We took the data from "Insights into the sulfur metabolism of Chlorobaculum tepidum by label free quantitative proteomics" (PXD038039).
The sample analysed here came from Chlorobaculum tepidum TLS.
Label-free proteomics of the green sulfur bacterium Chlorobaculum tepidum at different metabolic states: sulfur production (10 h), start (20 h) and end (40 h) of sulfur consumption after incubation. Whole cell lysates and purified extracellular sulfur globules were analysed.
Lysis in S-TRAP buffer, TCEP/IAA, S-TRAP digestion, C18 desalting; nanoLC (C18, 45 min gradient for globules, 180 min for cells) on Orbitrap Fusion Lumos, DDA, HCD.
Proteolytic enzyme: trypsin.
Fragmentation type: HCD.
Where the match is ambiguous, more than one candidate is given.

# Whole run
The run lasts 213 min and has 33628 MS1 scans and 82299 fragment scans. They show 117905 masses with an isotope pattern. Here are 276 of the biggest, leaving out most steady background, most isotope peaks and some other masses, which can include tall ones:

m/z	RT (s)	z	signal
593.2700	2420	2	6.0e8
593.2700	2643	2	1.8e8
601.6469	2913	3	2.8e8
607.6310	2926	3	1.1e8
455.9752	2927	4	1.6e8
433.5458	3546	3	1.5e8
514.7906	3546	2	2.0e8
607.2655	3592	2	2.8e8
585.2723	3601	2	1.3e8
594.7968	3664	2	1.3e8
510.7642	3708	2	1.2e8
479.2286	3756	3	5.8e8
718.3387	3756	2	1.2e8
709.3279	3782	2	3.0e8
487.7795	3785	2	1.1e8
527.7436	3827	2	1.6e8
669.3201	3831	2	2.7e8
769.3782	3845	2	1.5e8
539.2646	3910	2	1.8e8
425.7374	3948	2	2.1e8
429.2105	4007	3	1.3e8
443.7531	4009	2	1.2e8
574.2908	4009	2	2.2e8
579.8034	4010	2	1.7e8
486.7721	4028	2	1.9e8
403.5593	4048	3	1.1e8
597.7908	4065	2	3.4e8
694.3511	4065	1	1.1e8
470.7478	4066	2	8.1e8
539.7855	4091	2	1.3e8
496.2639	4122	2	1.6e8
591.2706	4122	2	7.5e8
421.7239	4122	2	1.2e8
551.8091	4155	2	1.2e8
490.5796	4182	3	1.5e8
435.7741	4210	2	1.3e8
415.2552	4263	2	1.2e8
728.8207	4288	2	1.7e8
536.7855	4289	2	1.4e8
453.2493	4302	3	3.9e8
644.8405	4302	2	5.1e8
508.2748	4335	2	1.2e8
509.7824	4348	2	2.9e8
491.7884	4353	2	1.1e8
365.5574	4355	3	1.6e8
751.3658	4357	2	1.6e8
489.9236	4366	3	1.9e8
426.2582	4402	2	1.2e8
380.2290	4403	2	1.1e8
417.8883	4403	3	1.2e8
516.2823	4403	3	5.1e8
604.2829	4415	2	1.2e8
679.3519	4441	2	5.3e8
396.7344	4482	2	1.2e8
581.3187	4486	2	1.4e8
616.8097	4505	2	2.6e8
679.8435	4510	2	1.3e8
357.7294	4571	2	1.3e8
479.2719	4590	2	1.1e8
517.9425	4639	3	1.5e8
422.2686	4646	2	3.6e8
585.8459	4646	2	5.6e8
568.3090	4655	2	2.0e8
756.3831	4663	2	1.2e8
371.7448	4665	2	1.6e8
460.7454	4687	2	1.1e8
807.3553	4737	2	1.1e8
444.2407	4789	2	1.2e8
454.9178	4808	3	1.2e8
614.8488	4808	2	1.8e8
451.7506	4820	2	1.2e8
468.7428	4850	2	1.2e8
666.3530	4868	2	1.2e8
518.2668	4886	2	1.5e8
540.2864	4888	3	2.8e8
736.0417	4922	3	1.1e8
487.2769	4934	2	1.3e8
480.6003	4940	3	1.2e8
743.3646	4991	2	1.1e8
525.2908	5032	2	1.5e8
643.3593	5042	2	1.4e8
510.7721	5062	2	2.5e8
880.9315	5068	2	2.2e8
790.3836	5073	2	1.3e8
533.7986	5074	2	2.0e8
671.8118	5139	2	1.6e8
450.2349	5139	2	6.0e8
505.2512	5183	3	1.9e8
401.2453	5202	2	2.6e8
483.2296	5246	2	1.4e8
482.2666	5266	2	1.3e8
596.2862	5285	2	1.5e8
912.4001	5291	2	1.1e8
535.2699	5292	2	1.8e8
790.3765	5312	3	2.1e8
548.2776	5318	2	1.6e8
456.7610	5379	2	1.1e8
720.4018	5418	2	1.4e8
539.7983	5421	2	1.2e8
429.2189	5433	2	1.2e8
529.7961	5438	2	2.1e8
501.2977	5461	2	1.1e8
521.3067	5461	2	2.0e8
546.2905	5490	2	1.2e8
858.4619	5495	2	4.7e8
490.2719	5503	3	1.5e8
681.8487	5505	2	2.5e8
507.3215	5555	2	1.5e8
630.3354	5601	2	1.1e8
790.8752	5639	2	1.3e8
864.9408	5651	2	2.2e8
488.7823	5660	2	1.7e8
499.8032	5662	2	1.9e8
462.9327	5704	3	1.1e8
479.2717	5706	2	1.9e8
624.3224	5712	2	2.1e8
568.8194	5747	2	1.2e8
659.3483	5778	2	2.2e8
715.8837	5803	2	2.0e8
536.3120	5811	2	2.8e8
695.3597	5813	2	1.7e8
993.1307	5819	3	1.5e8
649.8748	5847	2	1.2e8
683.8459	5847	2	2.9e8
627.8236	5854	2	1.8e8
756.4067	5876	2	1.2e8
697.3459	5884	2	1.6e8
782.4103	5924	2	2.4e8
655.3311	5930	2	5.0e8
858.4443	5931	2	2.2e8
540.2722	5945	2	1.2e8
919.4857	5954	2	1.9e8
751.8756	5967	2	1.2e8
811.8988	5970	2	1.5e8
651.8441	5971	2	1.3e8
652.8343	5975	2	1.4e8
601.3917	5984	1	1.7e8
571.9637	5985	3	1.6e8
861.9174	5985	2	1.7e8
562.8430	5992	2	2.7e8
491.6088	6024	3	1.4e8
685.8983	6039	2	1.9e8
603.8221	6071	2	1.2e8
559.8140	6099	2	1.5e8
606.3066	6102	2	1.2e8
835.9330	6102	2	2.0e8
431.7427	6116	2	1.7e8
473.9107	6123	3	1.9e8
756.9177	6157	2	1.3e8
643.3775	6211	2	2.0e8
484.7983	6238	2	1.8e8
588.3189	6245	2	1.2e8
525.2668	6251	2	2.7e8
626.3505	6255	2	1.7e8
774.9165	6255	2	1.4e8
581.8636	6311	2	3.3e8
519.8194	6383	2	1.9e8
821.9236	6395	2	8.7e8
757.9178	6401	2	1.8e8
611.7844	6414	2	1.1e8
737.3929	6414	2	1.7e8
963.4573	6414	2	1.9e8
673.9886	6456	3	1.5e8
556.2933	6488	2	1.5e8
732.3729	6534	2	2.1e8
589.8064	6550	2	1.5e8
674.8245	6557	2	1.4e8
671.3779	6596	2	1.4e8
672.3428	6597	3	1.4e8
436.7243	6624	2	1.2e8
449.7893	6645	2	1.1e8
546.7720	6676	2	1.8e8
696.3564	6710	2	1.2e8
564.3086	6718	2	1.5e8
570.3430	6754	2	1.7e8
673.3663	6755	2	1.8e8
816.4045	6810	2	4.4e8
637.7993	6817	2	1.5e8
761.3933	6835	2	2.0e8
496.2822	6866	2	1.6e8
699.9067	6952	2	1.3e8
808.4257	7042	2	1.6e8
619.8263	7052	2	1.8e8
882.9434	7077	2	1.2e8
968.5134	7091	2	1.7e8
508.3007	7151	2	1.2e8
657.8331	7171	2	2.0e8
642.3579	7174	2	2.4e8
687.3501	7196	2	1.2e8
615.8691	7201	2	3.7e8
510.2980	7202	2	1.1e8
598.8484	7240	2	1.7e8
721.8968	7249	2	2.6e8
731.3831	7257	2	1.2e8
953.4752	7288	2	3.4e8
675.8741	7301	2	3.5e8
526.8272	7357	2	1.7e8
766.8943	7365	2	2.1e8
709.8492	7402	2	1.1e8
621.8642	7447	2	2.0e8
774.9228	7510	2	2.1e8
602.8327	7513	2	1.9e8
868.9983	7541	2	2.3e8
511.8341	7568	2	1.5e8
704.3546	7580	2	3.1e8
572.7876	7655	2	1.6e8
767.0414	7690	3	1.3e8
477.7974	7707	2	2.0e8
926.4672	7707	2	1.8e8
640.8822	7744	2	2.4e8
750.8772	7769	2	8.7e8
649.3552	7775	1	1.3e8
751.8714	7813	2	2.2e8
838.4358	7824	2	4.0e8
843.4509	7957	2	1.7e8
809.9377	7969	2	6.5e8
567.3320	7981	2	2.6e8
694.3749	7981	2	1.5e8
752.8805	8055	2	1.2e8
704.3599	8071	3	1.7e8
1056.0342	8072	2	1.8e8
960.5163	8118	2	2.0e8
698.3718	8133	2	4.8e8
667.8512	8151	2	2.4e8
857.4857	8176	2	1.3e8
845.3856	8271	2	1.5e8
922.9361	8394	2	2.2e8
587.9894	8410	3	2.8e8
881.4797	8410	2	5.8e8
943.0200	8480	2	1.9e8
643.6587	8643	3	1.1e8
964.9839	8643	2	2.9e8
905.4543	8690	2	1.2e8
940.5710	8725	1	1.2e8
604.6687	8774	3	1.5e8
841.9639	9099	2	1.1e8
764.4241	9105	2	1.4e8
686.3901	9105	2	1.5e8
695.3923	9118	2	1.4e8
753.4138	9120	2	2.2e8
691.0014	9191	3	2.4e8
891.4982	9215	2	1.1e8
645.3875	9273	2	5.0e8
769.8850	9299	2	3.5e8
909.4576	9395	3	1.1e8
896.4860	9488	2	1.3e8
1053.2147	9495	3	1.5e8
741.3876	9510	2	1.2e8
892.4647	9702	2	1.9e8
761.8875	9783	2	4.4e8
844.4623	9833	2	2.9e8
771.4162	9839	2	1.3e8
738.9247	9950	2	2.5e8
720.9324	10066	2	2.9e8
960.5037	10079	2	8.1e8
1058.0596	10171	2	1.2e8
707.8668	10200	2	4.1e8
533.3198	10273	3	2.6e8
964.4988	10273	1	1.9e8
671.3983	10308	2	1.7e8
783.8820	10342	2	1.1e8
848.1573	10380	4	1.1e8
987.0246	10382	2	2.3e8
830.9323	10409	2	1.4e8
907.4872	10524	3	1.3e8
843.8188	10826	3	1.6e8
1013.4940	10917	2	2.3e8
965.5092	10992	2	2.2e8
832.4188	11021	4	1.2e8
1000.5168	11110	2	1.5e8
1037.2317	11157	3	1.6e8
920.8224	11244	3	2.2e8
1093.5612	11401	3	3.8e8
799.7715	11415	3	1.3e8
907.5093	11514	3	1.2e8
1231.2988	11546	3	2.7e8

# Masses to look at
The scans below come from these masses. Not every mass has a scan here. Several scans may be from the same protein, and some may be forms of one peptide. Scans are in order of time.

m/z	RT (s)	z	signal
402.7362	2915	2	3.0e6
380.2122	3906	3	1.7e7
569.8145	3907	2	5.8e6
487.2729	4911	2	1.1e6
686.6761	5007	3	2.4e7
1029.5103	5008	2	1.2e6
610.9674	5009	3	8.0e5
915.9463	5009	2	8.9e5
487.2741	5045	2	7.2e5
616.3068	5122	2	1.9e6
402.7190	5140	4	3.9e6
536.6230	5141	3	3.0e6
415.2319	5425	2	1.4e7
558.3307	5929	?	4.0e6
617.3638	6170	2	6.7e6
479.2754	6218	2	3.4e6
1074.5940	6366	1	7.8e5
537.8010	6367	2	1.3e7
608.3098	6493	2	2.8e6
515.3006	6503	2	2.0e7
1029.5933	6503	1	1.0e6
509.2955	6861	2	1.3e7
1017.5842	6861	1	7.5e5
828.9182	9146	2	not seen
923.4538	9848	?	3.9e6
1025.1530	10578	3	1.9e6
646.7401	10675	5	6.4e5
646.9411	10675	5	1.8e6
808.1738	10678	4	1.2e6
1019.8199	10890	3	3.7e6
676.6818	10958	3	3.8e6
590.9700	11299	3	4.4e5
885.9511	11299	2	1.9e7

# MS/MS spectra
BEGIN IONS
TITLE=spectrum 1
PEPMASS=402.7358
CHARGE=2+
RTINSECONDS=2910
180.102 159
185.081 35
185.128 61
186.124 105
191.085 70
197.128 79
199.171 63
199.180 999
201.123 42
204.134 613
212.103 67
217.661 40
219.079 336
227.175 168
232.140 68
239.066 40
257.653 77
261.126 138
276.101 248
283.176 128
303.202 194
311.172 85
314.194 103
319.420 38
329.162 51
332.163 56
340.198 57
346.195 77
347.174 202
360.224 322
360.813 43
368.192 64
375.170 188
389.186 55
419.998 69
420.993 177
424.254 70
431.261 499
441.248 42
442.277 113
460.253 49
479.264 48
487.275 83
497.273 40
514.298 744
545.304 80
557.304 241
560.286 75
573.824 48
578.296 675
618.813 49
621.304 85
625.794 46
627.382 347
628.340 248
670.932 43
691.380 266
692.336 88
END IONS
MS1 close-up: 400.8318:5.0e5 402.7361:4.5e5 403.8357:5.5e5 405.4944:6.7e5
Best candidate: IIM[+15.9949]AGVGK (confident, 99%)
Protein: Diaminopimelate decarboxylase (lysA, Q8KCP2)
Peak labels: [(199.18, "a2+"), (514.30, "y6-CH4SO+"), (578.30, "y6+"), (204.13, "y2+"), (431.26, "y5+"), (627.38, "y7-CH4SO+"), (219.08, "int M[+15.9949]A"), (360.22, "y4+"), (691.38, "y7+"), (276.10, "int M[+15.9949]AG"), (303.20, "y3+"), (375.17, "int M[+15.9949]AGV"), (227.18, "b2+"), (261.13, "int IM[+15.9949]"), (186.12, "y2-H2O+"), (314.19, "y7-CH4SO++"), (346.20, "y7++"), (191.09, "int M[+15.9949]A-CO"), (332.16, "int IM[+15.9949]A"), (389.19, "int IM[+15.9949]AG")]

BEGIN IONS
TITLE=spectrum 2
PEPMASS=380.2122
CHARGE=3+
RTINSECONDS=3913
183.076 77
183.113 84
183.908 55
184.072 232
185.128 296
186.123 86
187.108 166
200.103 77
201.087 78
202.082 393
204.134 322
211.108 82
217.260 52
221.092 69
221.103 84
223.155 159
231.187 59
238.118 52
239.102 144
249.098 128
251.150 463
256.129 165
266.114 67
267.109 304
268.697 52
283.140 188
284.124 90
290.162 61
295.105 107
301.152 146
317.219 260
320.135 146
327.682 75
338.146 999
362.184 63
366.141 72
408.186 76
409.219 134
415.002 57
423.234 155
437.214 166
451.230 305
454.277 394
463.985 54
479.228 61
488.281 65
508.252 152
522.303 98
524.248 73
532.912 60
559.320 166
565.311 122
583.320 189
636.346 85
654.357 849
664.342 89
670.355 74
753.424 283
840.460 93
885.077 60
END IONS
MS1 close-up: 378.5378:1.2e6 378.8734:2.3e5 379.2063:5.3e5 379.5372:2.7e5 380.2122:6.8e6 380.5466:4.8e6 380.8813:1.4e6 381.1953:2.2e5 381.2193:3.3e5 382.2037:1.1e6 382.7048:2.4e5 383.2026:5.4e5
Best candidate: AINSVAEHLGK (confident, 99%)
Protein: Diaminopimelate decarboxylase (lysA, Q8KCP2)
Peak labels: [(338.15, "int AEH"), (654.36, "y6+"), (454.28, "y4+"), (204.13, "y2+"), (451.23, "int AEHL"), (185.13, "b2+"), (753.42, "y7+"), (317.22, "y3+"), (583.32, "y5+"), (283.14, "int NSV-H2O"), (187.11, "y2-NH3+"), (437.21, "int VAEH"), (320.14, "int AEH-H2O"), (301.15, "int NSV"), (565.31, "y5-H2O+"), (840.46, "y8+"), (186.12, "y2-H2O+"), (636.35, "y6-H2O+"), (327.68, "y6++")]

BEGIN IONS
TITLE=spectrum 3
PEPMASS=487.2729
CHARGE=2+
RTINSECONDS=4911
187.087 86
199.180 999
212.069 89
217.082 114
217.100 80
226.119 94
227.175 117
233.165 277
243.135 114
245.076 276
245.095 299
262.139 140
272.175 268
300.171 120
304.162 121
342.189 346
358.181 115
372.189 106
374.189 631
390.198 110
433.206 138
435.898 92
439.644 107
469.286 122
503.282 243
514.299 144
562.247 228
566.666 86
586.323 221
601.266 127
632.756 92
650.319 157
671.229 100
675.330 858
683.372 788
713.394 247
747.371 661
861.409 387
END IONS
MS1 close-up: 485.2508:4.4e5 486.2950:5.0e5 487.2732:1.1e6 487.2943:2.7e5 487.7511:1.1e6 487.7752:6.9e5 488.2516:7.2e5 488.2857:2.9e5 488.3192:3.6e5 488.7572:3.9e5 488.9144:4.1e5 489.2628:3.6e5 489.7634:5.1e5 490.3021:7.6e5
Best candidate: LIPM[+15.9949]LQDK (confident, 99%)
Protein: Diaminopimelate decarboxylase (lysA, Q8KCP2)
Peak labels: [(199.18, "a2+"), (683.37, "y6-CH4SO+"), (747.37, "y6+"), (374.19, "y6++"), (342.19, "y6-CH4SO++"), (503.28, "y4+"), (586.32, "y5-CH4SO+"), (650.32, "y5+"), (262.14, "y2+"), (601.27, "int PM[+15.9949]LQD"), (227.18, "b2+"), (358.18, "int IPM[+15.9949]"), (390.20, "y3+"), (372.19, "y3-H2O+")]
Probable co-eluting peptide: IWIEEER [z=2] - b2+ 300.17, y2+ 304.16, y3+ 433.21, y4+ 562.25, y5+ 675.33, y6+ 861.41

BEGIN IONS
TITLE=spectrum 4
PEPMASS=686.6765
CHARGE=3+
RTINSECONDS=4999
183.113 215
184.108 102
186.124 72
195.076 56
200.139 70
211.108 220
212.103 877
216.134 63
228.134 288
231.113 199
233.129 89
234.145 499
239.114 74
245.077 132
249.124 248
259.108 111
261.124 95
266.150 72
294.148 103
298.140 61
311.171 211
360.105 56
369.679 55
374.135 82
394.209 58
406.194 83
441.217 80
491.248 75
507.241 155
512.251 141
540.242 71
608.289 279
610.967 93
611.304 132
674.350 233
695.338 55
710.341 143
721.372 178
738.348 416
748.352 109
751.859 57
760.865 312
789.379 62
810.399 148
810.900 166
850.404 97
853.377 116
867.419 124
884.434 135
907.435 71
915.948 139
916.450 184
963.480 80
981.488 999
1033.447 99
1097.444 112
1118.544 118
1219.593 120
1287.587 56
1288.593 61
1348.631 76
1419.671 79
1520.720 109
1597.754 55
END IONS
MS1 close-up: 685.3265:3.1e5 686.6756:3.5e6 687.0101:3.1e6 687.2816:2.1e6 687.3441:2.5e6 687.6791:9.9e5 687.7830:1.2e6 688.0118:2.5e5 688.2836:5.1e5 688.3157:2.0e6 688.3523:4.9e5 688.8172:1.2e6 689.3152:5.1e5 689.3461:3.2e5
Best candidate: INPNVTAETHPYITTGDSK (confident, 99%)
Protein: Diaminopimelate decarboxylase (lysA, Q8KCP2)
Peak labels: [(981.49, "y9+"), (212.10, "int NP"), (234.15, "y2+"), (760.87, "y14++"), (228.13, "b2+"), (608.29, "y6+"), (211.11, "b2-NH3+"), (311.17, "int PNV"), (916.45, "y17++ iso1"), (721.37, "y7+"), (810.90, "y15++ iso1"), (507.24, "y5+"), (810.40, "y15++"), (710.34, "y13++"), (915.95, "y17++"), (884.43, "y8+"), (611.30, "y17+++ iso1"), (867.42, "y16++"), (1219.59, "y11+"), (1118.54, "y10+"), (1520.72, "y14+"), (184.11, "int NP-CO"), (261.12, "int PY"), (610.97, "y17+++"), (233.13, "int PY-CO"), (406.19, "y4+"), (963.48, "y9-H2O+"), (1419.67, "y13+"), (1348.63, "y12+"), (491.25, "y9++"), (239.11, "int TH"), (907.44, "y17-NH3++"), (200.14, "a2+"), (216.13, "y2-H2O+"), (751.86, "y14-H2O++")]
Probable co-eluting peptide: EFDEDPEAFM[+15.9949]K [z=2] - y2+ 294.15, y3+ 441.22, y4+ 512.25, y6+ 738.35, y7+ 853.38, y9+ 1097.44

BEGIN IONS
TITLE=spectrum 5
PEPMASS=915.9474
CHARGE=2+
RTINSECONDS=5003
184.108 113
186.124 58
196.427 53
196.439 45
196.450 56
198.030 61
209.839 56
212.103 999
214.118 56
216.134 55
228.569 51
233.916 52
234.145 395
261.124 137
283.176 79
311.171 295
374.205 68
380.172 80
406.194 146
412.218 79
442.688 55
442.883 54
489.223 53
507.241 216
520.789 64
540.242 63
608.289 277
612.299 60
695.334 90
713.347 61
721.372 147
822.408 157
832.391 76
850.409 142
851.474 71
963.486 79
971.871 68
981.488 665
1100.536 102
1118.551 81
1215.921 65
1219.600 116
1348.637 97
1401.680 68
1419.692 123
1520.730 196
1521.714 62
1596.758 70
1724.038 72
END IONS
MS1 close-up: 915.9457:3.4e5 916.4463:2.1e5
Relative to scan 4, the neutral mass is about 227.13 Da lighter. The two peak together, so the shorter may have broken off the longer in the ion source. The peaks in common include scan 4's y5+, y6+, y7+, y9+, y10+, y11+, y12+ and y14+.
Best candidate: PNVTAETHPYITTGDSK (confident, 99%)
Protein: Diaminopimelate decarboxylase (lysA, Q8KCP2)
Peak labels: [(212.10, "b2+"), (981.49, "y9+"), (234.15, "y2+"), (311.17, "b3+"), (608.29, "y6+"), (507.24, "y5+"), (1520.73, "y14+"), (822.41, "a8+"), (721.37, "y7+"), (406.19, "y4+"), (850.41, "b8+"), (261.12, "int PY"), (1219.60, "y11+"), (184.11, "a2+"), (1100.54, "y10-H2O+"), (1348.64, "y12+"), (695.33, "b7-H2O+"), (1118.55, "y10+"), (283.18, "a3+"), (963.49, "y9-H2O+"), (412.22, "b4+"), (832.39, "b8-H2O+"), (374.21, "int PYI"), (713.35, "b7+"), (612.30, "b6+"), (186.12, "int NV-CO"), (214.12, "int NV"), (216.13, "y2-H2O+")]

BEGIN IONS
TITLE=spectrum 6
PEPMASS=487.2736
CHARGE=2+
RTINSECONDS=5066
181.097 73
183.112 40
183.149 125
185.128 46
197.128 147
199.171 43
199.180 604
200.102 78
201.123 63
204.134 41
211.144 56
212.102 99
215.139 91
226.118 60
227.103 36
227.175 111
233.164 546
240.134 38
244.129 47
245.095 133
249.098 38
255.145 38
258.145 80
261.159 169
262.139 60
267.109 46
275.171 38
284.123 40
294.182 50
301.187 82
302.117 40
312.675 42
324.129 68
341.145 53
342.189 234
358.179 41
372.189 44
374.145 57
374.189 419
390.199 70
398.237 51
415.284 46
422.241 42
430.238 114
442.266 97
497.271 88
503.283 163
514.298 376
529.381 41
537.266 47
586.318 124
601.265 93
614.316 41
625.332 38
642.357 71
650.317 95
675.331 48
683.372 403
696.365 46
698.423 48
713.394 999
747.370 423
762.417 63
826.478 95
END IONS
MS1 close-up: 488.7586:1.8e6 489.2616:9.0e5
The same precursor as scan 3, but 3 min later. The peaks in common include that scan's b2+, y2+, y3+, y4+, y5+, y6+ and y6++.
Best candidate: LIPM[+15.9949]LQDK (confident, 99%)
Protein: Diaminopimelate decarboxylase (lysA, Q8KCP2)
Peak labels: [(199.18, "a2+"), (747.37, "y6+"), (374.19, "y6++"), (683.37, "y6-CH4SO+"), (342.19, "y6-CH4SO++"), (503.28, "y4+"), (586.32, "y5-CH4SO+"), (227.18, "b2+"), (650.32, "y5+"), (601.27, "int PM[+15.9949]LQD"), (390.20, "y3+"), (262.14, "y2+"), (244.13, "y2-H2O+"), (372.19, "y3-H2O+"), (358.18, "int IPM[+15.9949]")]

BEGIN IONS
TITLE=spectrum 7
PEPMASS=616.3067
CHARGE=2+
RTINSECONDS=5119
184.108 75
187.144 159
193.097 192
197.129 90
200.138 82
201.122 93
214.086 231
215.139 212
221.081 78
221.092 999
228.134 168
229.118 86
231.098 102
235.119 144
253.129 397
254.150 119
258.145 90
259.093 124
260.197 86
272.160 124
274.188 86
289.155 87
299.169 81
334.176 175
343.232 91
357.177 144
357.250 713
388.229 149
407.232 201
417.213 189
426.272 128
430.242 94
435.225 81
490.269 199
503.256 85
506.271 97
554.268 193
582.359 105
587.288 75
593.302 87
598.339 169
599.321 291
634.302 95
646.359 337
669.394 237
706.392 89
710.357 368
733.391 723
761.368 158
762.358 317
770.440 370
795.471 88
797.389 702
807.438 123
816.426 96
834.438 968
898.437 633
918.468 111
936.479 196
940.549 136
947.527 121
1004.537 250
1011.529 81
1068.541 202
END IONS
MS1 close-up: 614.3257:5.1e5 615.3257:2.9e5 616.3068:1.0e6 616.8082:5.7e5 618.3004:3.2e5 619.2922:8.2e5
Best candidate: YGLTSGVM[+15.9949]M[+15.9949]IK (confident, 99%)
Protein: Diaminopimelate decarboxylase (lysA, Q8KCP2)
Peak labels: [(221.09, "b2+"), (834.44, "y8-CH4SO+"), (733.39, "y7-CH4SO+"), (797.39, "y7+"), (898.44, "y8+"), (710.36, "y6+"), (646.36, "y6-CH4SO+"), (1068.54, "y10+"), (407.23, "y3+"), (490.27, "y4-CH4SO+"), (554.27, "y4+"), (193.10, "a2+"), (417.21, "b4-H2O+"), (334.18, "b3+"), (272.16, "int GLT"), (947.53, "y9-CH4SO+"), (254.15, "int GLT-H2O"), (343.23, "y3-CH4SO+"), (260.20, "y2+"), (1011.53, "y9+"), (435.23, "b4+")]

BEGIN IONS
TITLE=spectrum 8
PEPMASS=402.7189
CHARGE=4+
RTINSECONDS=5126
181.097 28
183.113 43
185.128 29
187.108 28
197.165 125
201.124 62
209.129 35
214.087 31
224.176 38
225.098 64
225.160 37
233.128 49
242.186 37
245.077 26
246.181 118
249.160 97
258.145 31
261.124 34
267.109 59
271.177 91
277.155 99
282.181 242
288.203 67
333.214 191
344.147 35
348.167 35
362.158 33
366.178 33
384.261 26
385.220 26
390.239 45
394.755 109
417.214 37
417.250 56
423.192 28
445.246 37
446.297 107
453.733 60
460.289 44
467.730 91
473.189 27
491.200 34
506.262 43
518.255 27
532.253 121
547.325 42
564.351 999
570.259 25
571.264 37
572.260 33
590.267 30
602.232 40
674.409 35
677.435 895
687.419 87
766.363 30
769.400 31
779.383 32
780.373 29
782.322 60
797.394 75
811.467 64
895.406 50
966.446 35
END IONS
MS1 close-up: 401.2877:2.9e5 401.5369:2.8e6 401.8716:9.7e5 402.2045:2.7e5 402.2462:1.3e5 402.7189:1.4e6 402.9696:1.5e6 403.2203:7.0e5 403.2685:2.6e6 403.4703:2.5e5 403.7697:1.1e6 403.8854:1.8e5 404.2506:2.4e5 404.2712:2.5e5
Best candidate: PALYQSHHEVLSVK (confident, 99%)
Protein: Diaminopimelate decarboxylase (lysA, Q8KCP2)
Peak labels: [(282.18, "b3+"), (333.21, "y3+"), (532.25, "b9++"), (246.18, "y2+"), (446.30, "y4+"), (467.73, "b8++"), (797.39, "b7+"), (811.47, "y7+"), (417.25, "a4+"), (445.25, "b4+"), (344.15, "int SHH-H2O"), (674.41, "y6+"), (348.17, "int HEV-H2O"), (491.20, "int SHHE"), (366.18, "int HEV"), (362.16, "int SHH"), (779.38, "b7-H2O+"), (769.40, "a7+"), (780.37, "b7-NH3+")]

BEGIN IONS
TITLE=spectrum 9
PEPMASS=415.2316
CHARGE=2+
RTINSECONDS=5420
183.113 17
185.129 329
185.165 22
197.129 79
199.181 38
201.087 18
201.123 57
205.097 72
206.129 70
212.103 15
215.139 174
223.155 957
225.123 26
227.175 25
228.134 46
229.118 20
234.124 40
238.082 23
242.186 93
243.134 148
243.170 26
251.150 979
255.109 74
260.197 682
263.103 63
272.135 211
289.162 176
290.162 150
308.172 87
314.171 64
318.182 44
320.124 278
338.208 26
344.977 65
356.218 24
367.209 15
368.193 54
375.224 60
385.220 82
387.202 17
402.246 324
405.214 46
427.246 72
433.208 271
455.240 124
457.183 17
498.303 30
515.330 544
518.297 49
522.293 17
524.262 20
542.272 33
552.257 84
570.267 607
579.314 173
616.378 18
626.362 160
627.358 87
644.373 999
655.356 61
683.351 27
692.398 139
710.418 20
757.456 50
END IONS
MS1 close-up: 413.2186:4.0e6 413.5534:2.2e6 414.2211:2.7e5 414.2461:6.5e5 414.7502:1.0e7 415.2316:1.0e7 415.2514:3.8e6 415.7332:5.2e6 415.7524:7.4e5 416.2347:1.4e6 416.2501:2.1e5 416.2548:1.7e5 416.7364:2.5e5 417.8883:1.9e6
Best candidate: HLGFDIK (confident, 99%)
Protein: Diaminopimelate decarboxylase (lysA, Q8KCP2)
Peak labels: [(251.15, "b2+"), (223.16, "a2+"), (260.20, "y2+"), (570.27, "b5+"), (320.12, "int GFD"), (433.21, "int LGFD"), (579.31, "y5+"), (290.16, "y5++"), (692.40, "y6+"), (455.24, "b4+"), (242.19, "y2-H2O+"), (308.17, "b3+"), (552.26, "b5-H2O+"), (205.10, "int GF"), (427.25, "a4+"), (263.10, "int FD"), (655.36, "a6+"), (375.22, "y3+"), (201.12, "int DI-CO"), (318.18, "int LGF"), (542.27, "a5+"), (683.35, "b6+"), (243.17, "y2-NH3+"), (229.12, "int DI"), (522.29, "y4+")]
Probable co-eluting peptide: ALELLNR [z=2] - b2+ 185.13, y2+ 289.16, b3+ 314.17, y3+ 402.25, y4+ 515.33, y5+ 644.37, y6+ 757.46

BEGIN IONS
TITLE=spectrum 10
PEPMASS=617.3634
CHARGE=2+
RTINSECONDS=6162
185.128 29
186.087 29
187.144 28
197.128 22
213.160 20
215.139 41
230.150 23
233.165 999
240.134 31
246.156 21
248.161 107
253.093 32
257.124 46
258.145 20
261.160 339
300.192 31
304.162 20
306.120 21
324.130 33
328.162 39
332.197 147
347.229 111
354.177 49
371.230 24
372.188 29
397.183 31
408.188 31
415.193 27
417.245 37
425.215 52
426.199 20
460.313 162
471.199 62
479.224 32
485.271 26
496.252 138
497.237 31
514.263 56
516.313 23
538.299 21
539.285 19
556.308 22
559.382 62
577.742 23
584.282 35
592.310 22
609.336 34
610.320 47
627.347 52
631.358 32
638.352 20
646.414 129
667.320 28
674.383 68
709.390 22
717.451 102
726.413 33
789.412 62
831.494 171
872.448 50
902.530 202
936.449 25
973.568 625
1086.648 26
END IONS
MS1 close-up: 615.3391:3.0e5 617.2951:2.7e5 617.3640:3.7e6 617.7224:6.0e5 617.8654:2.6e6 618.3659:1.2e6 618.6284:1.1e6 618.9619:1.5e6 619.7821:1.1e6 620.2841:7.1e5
Best candidate: FIAANASVIVTK (confident, 99%)
Protein: Diaminopimelate decarboxylase (lysA, Q8KCP2)
Peak labels: [(233.17, "a2+"), (973.57, "y10+"), (261.16, "b2+"), (902.53, "y9+"), (831.49, "y8+"), (460.31, "y4+"), (332.20, "b3+"), (646.41, "y6+"), (347.23, "y3+"), (248.16, "y2+"), (717.45, "y7+"), (559.38, "y5+"), (257.12, "int AAN"), (328.16, "int AANA"), (300.19, "int SVI"), (240.13, "int ASV-H2O"), (186.09, "int AN"), (372.19, "int NASV"), (185.13, "int IA"), (1086.65, "y11+"), (371.23, "int ASVI"), (230.15, "y2-H2O+"), (258.15, "int ASV"), (213.16, "int VI")]
Probable co-eluting peptide: HDAFLTTQM[+15.9949]DGTVIER [z=3] - b2+ 253.09, y2+ 304.16, b3+ 324.13, y3+ 417.25, b4+ 471.20, y4+ 516.31, b5+ 584.28, y6+ 674.38, y7+ 789.41, y8+ 936.45

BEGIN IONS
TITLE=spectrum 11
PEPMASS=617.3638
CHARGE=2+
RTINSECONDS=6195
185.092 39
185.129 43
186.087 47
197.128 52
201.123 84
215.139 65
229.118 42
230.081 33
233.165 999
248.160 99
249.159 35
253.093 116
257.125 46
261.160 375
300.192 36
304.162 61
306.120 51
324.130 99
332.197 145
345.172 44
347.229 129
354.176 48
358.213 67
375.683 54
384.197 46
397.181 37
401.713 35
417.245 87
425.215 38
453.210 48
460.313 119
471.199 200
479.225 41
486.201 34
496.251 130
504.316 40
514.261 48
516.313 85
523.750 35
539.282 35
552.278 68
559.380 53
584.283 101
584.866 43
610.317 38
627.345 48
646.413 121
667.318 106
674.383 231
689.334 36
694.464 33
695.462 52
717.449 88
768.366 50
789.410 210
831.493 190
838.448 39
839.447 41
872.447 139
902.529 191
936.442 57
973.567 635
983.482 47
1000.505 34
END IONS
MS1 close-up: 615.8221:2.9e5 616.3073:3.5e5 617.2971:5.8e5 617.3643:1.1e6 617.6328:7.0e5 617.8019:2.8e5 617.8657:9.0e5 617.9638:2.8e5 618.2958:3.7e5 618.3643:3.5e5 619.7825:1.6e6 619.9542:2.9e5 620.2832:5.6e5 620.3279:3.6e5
Same precursor as scan 10. Shared peaks include that scan's y3+, y4+, y5+, y6+, y7+, y8+, y9+ and y10+.
Best candidate: FIAANASVIVTK (confident, 99%)
Protein: Diaminopimelate decarboxylase (lysA, Q8KCP2)
Peak labels: [(233.17, "a2+"), (973.57, "y10+"), (261.16, "b2+"), (902.53, "y9+"), (831.49, "y8+"), (332.20, "b3+"), (347.23, "y3+"), (646.41, "y6+"), (460.31, "y4+"), (248.16, "y2+"), (717.45, "y7+"), (201.12, "int VT"), (559.38, "y5+"), (186.09, "int AN"), (257.13, "int AAN"), (185.13, "int IA"), (300.19, "int SVI")]

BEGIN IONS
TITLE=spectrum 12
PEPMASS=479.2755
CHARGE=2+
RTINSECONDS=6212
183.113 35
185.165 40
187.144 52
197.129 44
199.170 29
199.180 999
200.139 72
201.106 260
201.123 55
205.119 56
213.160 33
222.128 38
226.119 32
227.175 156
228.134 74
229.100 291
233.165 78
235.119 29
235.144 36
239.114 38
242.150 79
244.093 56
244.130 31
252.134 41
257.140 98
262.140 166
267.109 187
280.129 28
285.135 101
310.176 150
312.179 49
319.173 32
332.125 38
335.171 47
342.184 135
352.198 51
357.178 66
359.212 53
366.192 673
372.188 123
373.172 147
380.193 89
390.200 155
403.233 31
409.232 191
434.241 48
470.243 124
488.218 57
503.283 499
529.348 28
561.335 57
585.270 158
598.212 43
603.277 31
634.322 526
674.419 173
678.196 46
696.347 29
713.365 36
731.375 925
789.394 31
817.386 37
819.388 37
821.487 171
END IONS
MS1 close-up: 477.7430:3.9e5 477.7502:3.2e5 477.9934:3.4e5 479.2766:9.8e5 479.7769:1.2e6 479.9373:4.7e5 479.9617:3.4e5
Against scan 3, the neutral mass is about 15.99 Da lighter. The peaks in common include that scan's b2+, y2+, y3+ and y4+. Shifted by that mass, divided by the ion's charge: scan 3's y5+ to 634.32, y6+ to 731.38, y6++ to 366.19.
Best candidate: LIPMLQDK (confident, 99%)
Protein: Diaminopimelate decarboxylase (lysA, Q8KCP2)
Peak labels: [(199.18, "a2+"), (731.38, "y6+"), (366.19, "y6++"), (634.32, "y5+"), (503.28, "y4+"), (229.10, "int PM"), (201.11, "int PM-CO"), (262.14, "y2+"), (585.27, "int PMLQD"), (227.18, "b2+"), (390.20, "y3+"), (373.17, "y3-NH3+"), (342.18, "int IPM"), (470.24, "int PMLQ"), (372.19, "y3-H2O+"), (242.15, "int LQ"), (357.18, "int LQD"), (488.22, "int MLQD"), (244.09, "int QD"), (713.37, "y6-H2O+"), (244.13, "y2-H2O+")]

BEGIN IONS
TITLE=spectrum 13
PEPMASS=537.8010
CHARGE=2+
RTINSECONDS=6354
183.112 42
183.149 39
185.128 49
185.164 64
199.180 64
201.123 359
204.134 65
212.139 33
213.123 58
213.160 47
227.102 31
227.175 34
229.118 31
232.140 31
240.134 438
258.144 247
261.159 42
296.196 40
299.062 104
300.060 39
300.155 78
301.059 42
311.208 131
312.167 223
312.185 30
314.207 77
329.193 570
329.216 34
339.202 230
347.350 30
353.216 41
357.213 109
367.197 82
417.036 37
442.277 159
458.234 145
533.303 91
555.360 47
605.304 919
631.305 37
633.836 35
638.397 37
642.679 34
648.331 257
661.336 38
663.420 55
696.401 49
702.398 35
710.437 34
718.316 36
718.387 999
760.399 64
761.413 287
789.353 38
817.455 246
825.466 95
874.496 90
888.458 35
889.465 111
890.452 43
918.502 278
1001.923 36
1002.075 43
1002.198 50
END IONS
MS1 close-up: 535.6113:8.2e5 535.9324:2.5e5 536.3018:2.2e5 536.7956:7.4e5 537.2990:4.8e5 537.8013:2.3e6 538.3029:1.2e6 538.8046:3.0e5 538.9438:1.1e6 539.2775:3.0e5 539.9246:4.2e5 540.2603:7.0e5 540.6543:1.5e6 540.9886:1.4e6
Best candidate: GVTVIFEPGR (confident, 99%)
Protein: Diaminopimelate decarboxylase (lysA, Q8KCP2)
Peak labels: [(718.39, "y6+"), (605.30, "y5+"), (329.19, "y3+"), (240.13, "b3-H2O+"), (201.12, "int VT"), (918.50, "y8+"), (258.14, "b3+"), (817.46, "y7+"), (339.20, "b4-H2O+"), (312.17, "y3-NH3+"), (458.23, "y4+"), (357.21, "b4+"), (314.21, "int TVI"), (185.16, "int VI-CO"), (213.16, "int VI"), (183.11, "int VT-H2O"), (261.16, "int IF"), (296.20, "int TVI-H2O"), (329.22, "a4+"), (232.14, "y2+"), (227.10, "int EP")]
Probable co-eluting peptide: AIDAM[+15.9949]IPIGR [z=2] - b2+ 185.13, b3+ 300.16, y4+ 442.28, y5+ 555.36, y6+ 702.40, y8+ 888.46

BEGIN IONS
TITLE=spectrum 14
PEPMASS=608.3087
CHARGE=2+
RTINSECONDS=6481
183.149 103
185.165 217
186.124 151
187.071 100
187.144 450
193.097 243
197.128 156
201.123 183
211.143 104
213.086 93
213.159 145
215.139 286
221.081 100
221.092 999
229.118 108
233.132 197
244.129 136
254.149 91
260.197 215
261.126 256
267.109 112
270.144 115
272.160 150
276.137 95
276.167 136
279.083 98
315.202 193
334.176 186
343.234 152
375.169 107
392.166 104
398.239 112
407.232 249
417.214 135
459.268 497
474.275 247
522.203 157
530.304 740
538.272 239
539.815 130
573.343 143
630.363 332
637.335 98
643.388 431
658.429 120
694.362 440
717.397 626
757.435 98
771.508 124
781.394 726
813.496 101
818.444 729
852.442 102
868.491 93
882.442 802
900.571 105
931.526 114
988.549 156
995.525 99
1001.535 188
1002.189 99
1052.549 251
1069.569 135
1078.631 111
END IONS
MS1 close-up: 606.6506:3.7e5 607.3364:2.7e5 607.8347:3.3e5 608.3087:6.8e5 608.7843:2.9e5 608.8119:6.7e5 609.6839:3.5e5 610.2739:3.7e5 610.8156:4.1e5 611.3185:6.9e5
Against scan 7, this peptide measures about 16.00 Da lighter. The peaks in common include that scan's b2+, b3+, y2+ and y3+. Moved by the same mass: scan 7's y4+ to 538.27, y6+ to 694.36, y7+ to 781.39, y8+ to 882.44, y9+ to 995.53.
Best candidate: YGLTSGVMM[+15.9949]IK (probable, 90%); else YGLTSGVM[+15.9949]MIK (unlikely, 5%)
Protein: Diaminopimelate decarboxylase (lysA, Q8KCP2)
Peak labels for the leading candidate: [(221.09, "b2+"), (882.44, "y8+"), (818.44, "y8-CH4SO+"), (781.39, "y7+"), (717.40, "y7-CH4SO+"), (694.36, "y6+"), (630.36, "y6-CH4SO+"), (1052.55, "y10+"), (407.23, "y3+"), (474.28, "y4-CH4SO+"), (193.10, "a2+"), (538.27, "y4+"), (260.20, "y2+"), (334.18, "b3+"), (988.55, "y10-CH4SO+"), (343.23, "y3-CH4SO+"), (272.16, "int GLT"), (573.34, "y5-CH4SO+"), (244.13, "int SGV"), (417.21, "b4-H2O+"), (931.53, "y9-CH4SO+"), (375.17, "int SGVM"), (392.17, "int MM[+15.9949]I"), (995.53, "y9+"), (637.34, "y5+"), (254.15, "int GLT-H2O")]
Probable co-eluting peptide: VLM[+15.9949]KPATPGTGLIAGGAVR [z=3] - b2+ 213.16, y5+ 459.27, y6+ 530.30, y7+ 643.39, y9+ 813.50, b11+ 1069.57

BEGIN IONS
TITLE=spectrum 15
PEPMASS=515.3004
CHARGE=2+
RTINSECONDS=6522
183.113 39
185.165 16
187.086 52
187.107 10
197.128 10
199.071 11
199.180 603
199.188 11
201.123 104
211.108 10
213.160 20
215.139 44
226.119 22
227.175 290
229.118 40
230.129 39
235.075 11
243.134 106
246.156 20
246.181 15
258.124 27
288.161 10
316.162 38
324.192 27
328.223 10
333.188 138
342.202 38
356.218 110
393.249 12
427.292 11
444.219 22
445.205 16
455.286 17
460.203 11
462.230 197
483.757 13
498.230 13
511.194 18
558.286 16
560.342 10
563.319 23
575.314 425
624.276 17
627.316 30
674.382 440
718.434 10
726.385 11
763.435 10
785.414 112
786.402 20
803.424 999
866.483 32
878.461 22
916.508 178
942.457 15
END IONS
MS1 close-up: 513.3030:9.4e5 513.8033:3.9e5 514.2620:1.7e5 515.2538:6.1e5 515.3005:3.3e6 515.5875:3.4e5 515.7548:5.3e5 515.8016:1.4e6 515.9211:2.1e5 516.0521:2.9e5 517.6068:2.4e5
Best candidate: LLEVLESAR (confident, 99%)
Protein: Diaminopimelate decarboxylase (lysA, Q8KCP2)
Peak labels: [(803.42, "y7+"), (199.18, "a2+"), (674.38, "y6+"), (575.31, "y5+"), (227.18, "b2+"), (462.23, "y4+"), (916.51, "y8+"), (333.19, "y3+"), (785.41, "y7-H2O+"), (356.22, "b3+"), (243.13, "int LE"), (201.12, "int EV-CO"), (215.14, "int LE-CO"), (229.12, "int EV"), (342.20, "int LEV"), (316.16, "y3-NH3+"), (324.19, "int LEV-H2O"), (444.22, "y4-H2O+"), (246.16, "y2+"), (213.16, "int VL"), (786.40, "y7-NH3+"), (455.29, "b4+"), (445.21, "y4-NH3+"), (185.17, "int VL-CO"), (558.29, "y5-NH3+"), (427.29, "a4+"), (211.11, "int EV-H2O"), (288.16, "y5++"), (328.22, "a3+")]

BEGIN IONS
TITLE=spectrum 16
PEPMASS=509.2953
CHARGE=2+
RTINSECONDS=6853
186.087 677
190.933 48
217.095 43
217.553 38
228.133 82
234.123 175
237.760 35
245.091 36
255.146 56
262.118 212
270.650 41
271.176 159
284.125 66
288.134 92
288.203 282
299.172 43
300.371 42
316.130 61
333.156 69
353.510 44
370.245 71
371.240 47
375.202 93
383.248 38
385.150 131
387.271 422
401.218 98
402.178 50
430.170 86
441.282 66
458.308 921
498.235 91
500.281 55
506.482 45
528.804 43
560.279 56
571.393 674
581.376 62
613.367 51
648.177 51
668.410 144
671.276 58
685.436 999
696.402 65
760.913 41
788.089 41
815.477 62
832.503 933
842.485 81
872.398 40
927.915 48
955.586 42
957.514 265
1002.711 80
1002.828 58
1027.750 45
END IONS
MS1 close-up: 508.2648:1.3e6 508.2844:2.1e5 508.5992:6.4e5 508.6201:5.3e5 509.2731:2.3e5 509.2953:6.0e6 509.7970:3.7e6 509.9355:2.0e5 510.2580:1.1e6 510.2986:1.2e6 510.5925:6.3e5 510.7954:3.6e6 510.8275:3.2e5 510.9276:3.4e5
Best candidate: ANFNLAVIR (confident, 99%)
Protein: Diaminopimelate decarboxylase (lysA, Q8KCP2)
Peak labels: [(685.44, "y6+"), (832.50, "y7+"), (458.31, "y4+"), (186.09, "b2+"), (571.39, "y5+"), (387.27, "y3+"), (288.20, "y2+"), (262.12, "int NF"), (234.12, "int NF-CO"), (271.18, "y2-NH3+"), (668.41, "y6-NH3+"), (375.20, "int FNL"), (430.17, "b4-NH3+"), (228.13, "int NL"), (370.25, "y3-NH3+"), (333.16, "b3+"), (441.28, "y4-NH3+"), (815.48, "y7-NH3+"), (316.13, "b3-NH3+"), (560.28, "b5+"), (299.17, "int NLA")]

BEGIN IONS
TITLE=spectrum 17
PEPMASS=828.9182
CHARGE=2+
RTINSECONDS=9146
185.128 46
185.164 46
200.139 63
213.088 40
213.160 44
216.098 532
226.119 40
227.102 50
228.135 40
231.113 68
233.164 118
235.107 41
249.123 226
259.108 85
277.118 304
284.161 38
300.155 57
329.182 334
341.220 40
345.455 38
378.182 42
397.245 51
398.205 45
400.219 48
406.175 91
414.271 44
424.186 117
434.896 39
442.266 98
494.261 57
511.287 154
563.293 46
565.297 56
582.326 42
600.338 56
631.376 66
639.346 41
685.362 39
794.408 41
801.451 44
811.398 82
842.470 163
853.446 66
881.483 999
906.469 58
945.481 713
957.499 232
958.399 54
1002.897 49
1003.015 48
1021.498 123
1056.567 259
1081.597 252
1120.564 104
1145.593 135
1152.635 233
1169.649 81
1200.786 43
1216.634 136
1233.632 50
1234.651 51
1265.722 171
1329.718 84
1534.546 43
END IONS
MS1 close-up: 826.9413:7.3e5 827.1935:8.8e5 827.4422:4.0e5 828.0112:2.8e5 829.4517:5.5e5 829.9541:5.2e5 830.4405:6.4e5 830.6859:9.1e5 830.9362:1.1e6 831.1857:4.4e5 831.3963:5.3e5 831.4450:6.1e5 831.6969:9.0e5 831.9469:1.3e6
Best candidate: EFFIVDAGM[+15.9949]TELIR (probable, 90%)
Protein: Diaminopimelate decarboxylase (lysA, Q8KCP2)
Peak labels: [(277.12, "b2+"), (1056.57, "y10-CH4SO+"), (957.50, "y9-CH4SO+"), (249.12, "a2+"), (842.47, "y8-CH4SO+"), (1021.50, "y9+"), (424.19, "b3+"), (1120.56, "y10+"), (406.18, "b3-H2O+"), (259.11, "b2-H2O+"), (1169.65, "y11-CH4SO+"), (631.38, "y5+"), (906.47, "y8+")]

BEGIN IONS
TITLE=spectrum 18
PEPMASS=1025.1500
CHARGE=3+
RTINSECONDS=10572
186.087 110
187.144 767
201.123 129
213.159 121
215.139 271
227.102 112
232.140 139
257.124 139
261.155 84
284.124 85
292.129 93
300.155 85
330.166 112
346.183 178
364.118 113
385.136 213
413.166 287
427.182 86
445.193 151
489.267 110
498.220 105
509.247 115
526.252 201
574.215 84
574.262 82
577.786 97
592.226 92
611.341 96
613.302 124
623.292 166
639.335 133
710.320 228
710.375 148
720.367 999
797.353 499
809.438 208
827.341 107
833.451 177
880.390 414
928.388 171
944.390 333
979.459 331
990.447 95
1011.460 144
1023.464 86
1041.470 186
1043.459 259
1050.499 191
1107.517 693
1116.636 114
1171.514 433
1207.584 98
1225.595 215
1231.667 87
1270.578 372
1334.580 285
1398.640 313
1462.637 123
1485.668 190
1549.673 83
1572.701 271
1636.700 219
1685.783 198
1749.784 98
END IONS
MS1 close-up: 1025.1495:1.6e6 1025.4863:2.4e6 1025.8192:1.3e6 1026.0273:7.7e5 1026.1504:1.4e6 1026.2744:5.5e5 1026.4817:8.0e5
Best candidate: TIDDAPEGELLAVLSSGAYGAVM[+15.9949]SSNYNGR (confident, 99%)
Protein: Diaminopimelate decarboxylase (lysA, Q8KCP2)
Peak labels: [(187.14, "a2+"), (1107.52, "y11-CH4SO+"), (797.35, "y7+"), (1171.51, "y11+"), (880.39, "y8-CH4SO+"), (1270.58, "y12-CH4SO+"), (944.39, "y8+"), (979.46, "y9-CH4SO+"), (1398.64, "y14-CH4SO+"), (413.17, "int DAPE"), (1334.58, "y12+"), (215.14, "b2+"), (1572.70, "y16-CH4SO+"), (1043.46, "y9+"), (710.32, "y6+"), (1636.70, "y16+"), (1225.60, "b12+"), (526.25, "int PEGEL"), (1685.78, "y17-CH4SO+"), (1050.50, "y10-CH4SO+"), (1485.67, "y15-CH4SO+"), (1041.47, "b10+"), (346.18, "y3+"), (928.39, "b9+"), (623.29, "y5+"), (445.19, "b4+"), (232.14, "y2+"), (639.34, "int PEGELL"), (201.12, "int LS"), (1462.64, "y14+"), (213.16, "int VL"), (509.25, "y4+"), (330.17, "b3+"), (227.10, "int PE"), (498.22, "b5-H2O+"), (1749.78, "y17+"), (1207.58, "b12-H2O+"), (292.13, "int GAY"), (427.18, "b4-H2O+"), (1023.46, "b10-H2O+"), (284.12, "int DAP"), (300.16, "int GEL"), (1549.67, "y15+")]
Probable co-eluting peptide: DIDTM[+15.9949]ILDGLIIPGGYGAAK [z=2] - b5+ 592.23, y8+ 720.37, y9+ 833.45, b9+ 990.45, y12+ 1116.64, y13+ 1231.67

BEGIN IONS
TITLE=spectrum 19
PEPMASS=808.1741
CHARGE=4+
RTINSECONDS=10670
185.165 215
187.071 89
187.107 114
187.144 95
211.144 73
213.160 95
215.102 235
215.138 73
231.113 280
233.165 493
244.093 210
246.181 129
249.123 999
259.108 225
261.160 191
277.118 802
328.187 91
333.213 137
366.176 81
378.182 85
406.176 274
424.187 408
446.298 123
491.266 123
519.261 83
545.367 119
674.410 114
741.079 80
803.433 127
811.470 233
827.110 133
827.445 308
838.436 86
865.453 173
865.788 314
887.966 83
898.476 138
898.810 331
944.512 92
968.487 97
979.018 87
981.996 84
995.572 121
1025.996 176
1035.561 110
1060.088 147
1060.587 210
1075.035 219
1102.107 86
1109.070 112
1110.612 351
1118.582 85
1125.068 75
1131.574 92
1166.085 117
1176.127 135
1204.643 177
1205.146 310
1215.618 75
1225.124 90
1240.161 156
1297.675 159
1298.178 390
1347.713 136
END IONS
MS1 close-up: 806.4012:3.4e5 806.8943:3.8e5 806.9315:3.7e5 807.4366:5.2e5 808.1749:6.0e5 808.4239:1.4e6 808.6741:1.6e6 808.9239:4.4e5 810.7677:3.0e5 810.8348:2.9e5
Against scan 8, the neutral mass is about 1621.82 Da heavier. Shared peaks include that scan's y2+, y3+, y4+, y6+ and y7+.
Best candidate: EFFIVDAGMTELIRPALYQSHHEVLSVK (confident, 99%)
Protein: Diaminopimelate decarboxylase (lysA, Q8KCP2)
Peak labels: [(249.12, "a2+"), (277.12, "b2+"), (233.17, "int FI-CO"), (424.19, "b3+"), (1298.18, "y23++ iso1"), (1110.61, "y19++"), (898.81, "y24+++ iso1"), (865.79, "y23+++ iso1"), (1205.15, "y21++ iso1"), (827.45, "y22+++ iso1"), (406.18, "b3-H2O+"), (215.10, "int VD"), (811.47, "y7+"), (259.11, "b2-H2O+"), (185.17, "int IV-CO"), (244.09, "int DAG"), (1060.59, "y18++ iso1"), (261.16, "int FI"), (1204.64, "y21++"), (865.45, "y23+++"), (1297.68, "y23++"), (1240.16, "y22++"), (1060.09, "y18++"), (898.48, "y24+++"), (333.21, "y3+"), (1176.13, "y20++"), (827.11, "y22+++"), (246.18, "y2+"), (803.43, "y21+++"), (446.30, "y4+"), (995.57, "y17++"), (545.37, "y5+"), (674.41, "y6+"), (187.11, "int SV"), (1035.56, "y9+"), (213.16, "int IV"), (328.19, "int IVD"), (187.07, "int DA"), (1102.11, "y19-NH3++"), (519.26, "b4-H2O+"), (366.18, "int HEV"), (215.14, "y4-NH3++")]

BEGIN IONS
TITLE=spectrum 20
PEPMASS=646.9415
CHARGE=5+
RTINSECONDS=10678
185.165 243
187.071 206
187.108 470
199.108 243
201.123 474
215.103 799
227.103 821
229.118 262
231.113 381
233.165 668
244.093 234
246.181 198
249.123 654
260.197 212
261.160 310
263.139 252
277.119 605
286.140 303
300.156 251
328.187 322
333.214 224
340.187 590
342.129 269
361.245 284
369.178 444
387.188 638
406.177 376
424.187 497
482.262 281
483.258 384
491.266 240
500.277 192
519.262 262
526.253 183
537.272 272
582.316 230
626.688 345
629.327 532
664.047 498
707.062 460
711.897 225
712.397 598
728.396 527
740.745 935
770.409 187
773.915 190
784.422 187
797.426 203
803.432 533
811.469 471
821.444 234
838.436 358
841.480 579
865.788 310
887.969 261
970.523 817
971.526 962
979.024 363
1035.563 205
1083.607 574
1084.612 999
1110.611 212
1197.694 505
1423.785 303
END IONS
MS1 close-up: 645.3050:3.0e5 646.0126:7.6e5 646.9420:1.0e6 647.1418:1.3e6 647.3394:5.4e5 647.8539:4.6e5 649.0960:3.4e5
Best candidate: EFFIVDAGMTELIRPALYQSHHEVLSVK at M+1 (probable, 90%)
Protein: Diaminopimelate decarboxylase (lysA, Q8KCP2)
Peak labels: [(740.75, "y19+++"), (249.12, "a2+"), (277.12, "b2+"), (803.43, "y21+++"), (664.05, "y17+++"), (424.19, "b3+"), (811.47, "y7+"), (707.06, "y18+++"), (406.18, "b3-H2O+"), (328.19, "int IVD"), (286.14, "int VDA"), (537.27, "b4+"), (519.26, "b4-H2O+"), (244.09, "int DAG"), (582.32, "y10++"), (333.21, "y3+"), (1110.61, "y19++"), (1035.56, "y9+"), (246.18, "y2+"), (784.42, "y20+++")]

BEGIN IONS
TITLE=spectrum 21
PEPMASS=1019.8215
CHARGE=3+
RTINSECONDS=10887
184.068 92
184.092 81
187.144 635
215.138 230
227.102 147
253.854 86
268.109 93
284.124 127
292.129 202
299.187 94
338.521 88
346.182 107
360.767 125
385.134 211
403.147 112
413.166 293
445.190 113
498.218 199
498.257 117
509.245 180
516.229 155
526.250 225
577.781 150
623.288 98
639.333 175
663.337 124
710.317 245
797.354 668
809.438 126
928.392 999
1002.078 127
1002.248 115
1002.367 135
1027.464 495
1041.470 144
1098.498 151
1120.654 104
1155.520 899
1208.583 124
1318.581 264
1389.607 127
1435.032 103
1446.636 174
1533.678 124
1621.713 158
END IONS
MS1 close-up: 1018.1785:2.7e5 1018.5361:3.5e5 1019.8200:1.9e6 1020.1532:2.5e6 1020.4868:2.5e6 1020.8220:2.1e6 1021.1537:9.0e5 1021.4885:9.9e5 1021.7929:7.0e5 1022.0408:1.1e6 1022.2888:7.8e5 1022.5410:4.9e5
Relative to scan 18, the neutral mass is about 15.99 Da lighter. Recurring here: scan 18's b4+, b9+, b10+, y3+, y4+, y5+, y6+ and y7+. Moved by the same mass: that scan's y9+ to 1027.46, y11+ to 1155.52, y12+ to 1318.58, y14+ to 1446.64, y15+ to 1533.68.
Best candidate: TIDDAPEGELLAVLSSGAYGAVMSSNYNGR (confident, 99%)
Protein: Diaminopimelate decarboxylase (lysA, Q8KCP2)
Peak labels: [(928.39, "b9+"), (1155.52, "y11+"), (797.35, "y7+"), (187.14, "a2+"), (1027.46, "y9+"), (413.17, "int DAPE"), (1318.58, "y12+"), (710.32, "y6+"), (215.14, "b2+"), (526.25, "int PEGEL"), (292.13, "int GAY"), (498.22, "b5-H2O+"), (509.25, "y4+"), (639.33, "int PEGELL"), (1446.64, "y14+"), (516.23, "b5+"), (1098.50, "y10+"), (227.10, "int PE"), (1041.47, "b10+"), (284.12, "int DAP"), (1389.61, "y13+"), (1533.68, "y15+"), (445.19, "b4+"), (346.18, "y3+"), (623.29, "y5+")]

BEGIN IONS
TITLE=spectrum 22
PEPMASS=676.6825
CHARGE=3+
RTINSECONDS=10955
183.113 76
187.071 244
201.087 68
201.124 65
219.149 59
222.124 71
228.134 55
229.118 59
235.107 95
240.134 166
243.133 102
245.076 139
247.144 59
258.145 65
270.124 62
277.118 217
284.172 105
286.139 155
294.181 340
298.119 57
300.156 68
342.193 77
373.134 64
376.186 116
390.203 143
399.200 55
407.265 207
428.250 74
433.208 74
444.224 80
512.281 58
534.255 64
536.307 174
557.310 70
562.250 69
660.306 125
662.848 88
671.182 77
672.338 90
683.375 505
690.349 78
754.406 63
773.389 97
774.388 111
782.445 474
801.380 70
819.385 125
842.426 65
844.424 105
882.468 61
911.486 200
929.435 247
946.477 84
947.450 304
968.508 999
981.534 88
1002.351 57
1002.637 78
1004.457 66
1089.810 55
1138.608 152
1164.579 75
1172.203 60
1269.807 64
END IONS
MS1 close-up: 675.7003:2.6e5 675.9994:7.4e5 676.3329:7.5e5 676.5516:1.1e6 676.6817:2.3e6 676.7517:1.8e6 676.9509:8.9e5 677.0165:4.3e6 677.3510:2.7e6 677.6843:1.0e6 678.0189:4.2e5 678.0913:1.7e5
Best candidate: EKFGIDEAGLGEVFELFK (confident, 99%)
Protein: Diaminopimelate decarboxylase (lysA, Q8KCP2)
Peak labels: [(968.51, "y8+"), (683.38, "y5+"), (782.45, "y6+"), (294.18, "y2+"), (947.45, "b9+"), (929.44, "b9-H2O+"), (187.07, "int GE"), (277.12, "int FE"), (407.27, "y3+"), (911.49, "y7+"), (536.31, "y4+"), (240.13, "b2-H2O+"), (286.14, "int GID"), (1138.61, "y10+"), (390.20, "int FEL"), (245.08, "int DE"), (819.39, "b7+"), (376.19, "int EVF"), (243.13, "int EL"), (672.34, "b6-H2O+"), (444.22, "b4-H2O+"), (690.35, "b6+"), (342.19, "y5++"), (433.21, "int FGID"), (801.38, "b7-H2O+"), (557.31, "b5-H2O+"), (300.16, "int LGE"), (201.09, "int EA"), (201.12, "int ID-CO"), (258.15, "b2+"), (373.13, "int DEAG"), (219.15, "int VF-CO"), (247.14, "int VF"), (229.12, "int ID"), (228.13, "int GLG")]

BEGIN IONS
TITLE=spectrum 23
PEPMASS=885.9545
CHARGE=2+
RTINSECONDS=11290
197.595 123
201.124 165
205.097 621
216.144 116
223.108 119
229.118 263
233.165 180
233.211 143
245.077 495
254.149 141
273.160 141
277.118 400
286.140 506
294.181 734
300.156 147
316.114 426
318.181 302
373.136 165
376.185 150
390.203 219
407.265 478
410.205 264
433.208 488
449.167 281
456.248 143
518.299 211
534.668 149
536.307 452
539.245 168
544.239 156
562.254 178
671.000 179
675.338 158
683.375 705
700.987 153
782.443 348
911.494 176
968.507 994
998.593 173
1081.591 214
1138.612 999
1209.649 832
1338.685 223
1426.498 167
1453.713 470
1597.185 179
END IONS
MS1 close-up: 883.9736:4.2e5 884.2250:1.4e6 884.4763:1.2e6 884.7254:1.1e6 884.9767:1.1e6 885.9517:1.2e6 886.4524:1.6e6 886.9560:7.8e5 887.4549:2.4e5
Against scan 22, the neutral mass is about 257.13 Da lighter. The peaks in common include that scan's y2+, y3+, y4+, y5+, y6+, y7+, y8+ and y10+. Moved by the same mass: scan 22's b6+ to 433.21 (b4+ here), b7+ to 562.25 (b5+ here).
Best candidate: FGIDEAGLGEVFELFK (confident, 99%)
Protein: Diaminopimelate decarboxylase (lysA, Q8KCP2)
Peak labels: [(1138.61, "y10+"), (968.51, "y8+"), (1209.65, "y11+"), (294.18, "y2+"), (683.38, "y5+"), (205.10, "b2+"), (286.14, "int GID"), (245.08, "int DE"), (433.21, "b4+"), (407.27, "y3+"), (1453.71, "y13+"), (536.31, "y4+"), (316.11, "int DEA"), (277.12, "int FE"), (782.44, "y6+"), (318.18, "b3+"), (229.12, "int ID"), (1338.69, "y12+"), (390.20, "int FEL"), (1081.59, "y9+"), (518.30, "y4-H2O+"), (562.25, "b5+"), (911.49, "y7+"), (201.12, "int ID-CO"), (373.14, "int DEAG"), (544.24, "b5-H2O+"), (376.19, "int EVF"), (300.16, "int LGE")]

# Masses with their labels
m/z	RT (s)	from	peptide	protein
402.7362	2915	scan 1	IIM[+15.9949]AGVGK	lysA
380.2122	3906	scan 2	AINSVAEHLGK	lysA
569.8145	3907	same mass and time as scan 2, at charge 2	AINSVAEHLGK	lysA
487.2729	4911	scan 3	LIPM[+15.9949]LQDK	lysA
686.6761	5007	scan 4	INPNVTAETHPYITTGDSK	lysA
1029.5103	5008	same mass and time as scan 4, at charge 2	INPNVTAETHPYITTGDSK	lysA
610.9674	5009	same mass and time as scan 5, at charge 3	PNVTAETHPYITTGDSK	lysA
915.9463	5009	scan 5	PNVTAETHPYITTGDSK	lysA
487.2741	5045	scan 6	LIPM[+15.9949]LQDK	lysA
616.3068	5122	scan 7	YGLTSGVM[+15.9949]M[+15.9949]IK	lysA
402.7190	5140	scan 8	PALYQSHHEVLSVK	lysA
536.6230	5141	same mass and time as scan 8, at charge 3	PALYQSHHEVLSVK	lysA
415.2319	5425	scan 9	HLGFDIK	lysA
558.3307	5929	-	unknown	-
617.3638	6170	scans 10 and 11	FIAANASVIVTK	lysA
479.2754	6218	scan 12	LIPMLQDK	lysA
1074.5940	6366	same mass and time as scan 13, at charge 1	GVTVIFEPGR	lysA
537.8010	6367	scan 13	GVTVIFEPGR	lysA
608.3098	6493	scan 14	YGLTSGVMM[+15.9949]IK (site uncertain)	lysA
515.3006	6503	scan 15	LLEVLESAR	lysA
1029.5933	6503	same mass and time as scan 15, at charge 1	LLEVLESAR	lysA
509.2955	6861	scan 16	ANFNLAVIR	lysA
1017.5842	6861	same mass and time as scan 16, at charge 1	ANFNLAVIR	lysA
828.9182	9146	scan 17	EFFIVDAGM[+15.9949]TELIR	lysA
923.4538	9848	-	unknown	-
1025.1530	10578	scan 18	TIDDAPEGELLAVLSSGAYGAVM[+15.9949]SSNYNGR	lysA
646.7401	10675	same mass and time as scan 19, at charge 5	EFFIVDAGMTELIRPALYQSHHEVLSVK	lysA
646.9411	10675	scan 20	EFFIVDAGMTELIRPALYQSHHEVLSVK at M+1	lysA
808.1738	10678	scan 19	EFFIVDAGMTELIRPALYQSHHEVLSVK	lysA
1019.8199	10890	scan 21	TIDDAPEGELLAVLSSGAYGAVMSSNYNGR	lysA
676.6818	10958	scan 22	EKFGIDEAGLGEVFELFK	lysA
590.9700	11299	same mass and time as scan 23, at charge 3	FGIDEAGLGEVFELFK	lysA
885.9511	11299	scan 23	FGIDEAGLGEVFELFK	lysA

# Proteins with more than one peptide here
- Scans 1, 2, 3, 4, 5, 6, 7, 8, 9, 10, 11, 12, 13, 14, 15, 16, 17, 18, 19, 20, 21, 22 and 23: 17 peptides of Diaminopimelate decarboxylase (lysA, Q8KCP2). These scans cover residues 64-72, 102-109, 116-126, 135-145, 153-189, 220-235, 263-292, 304-331 and 357-386 of its 416 residues.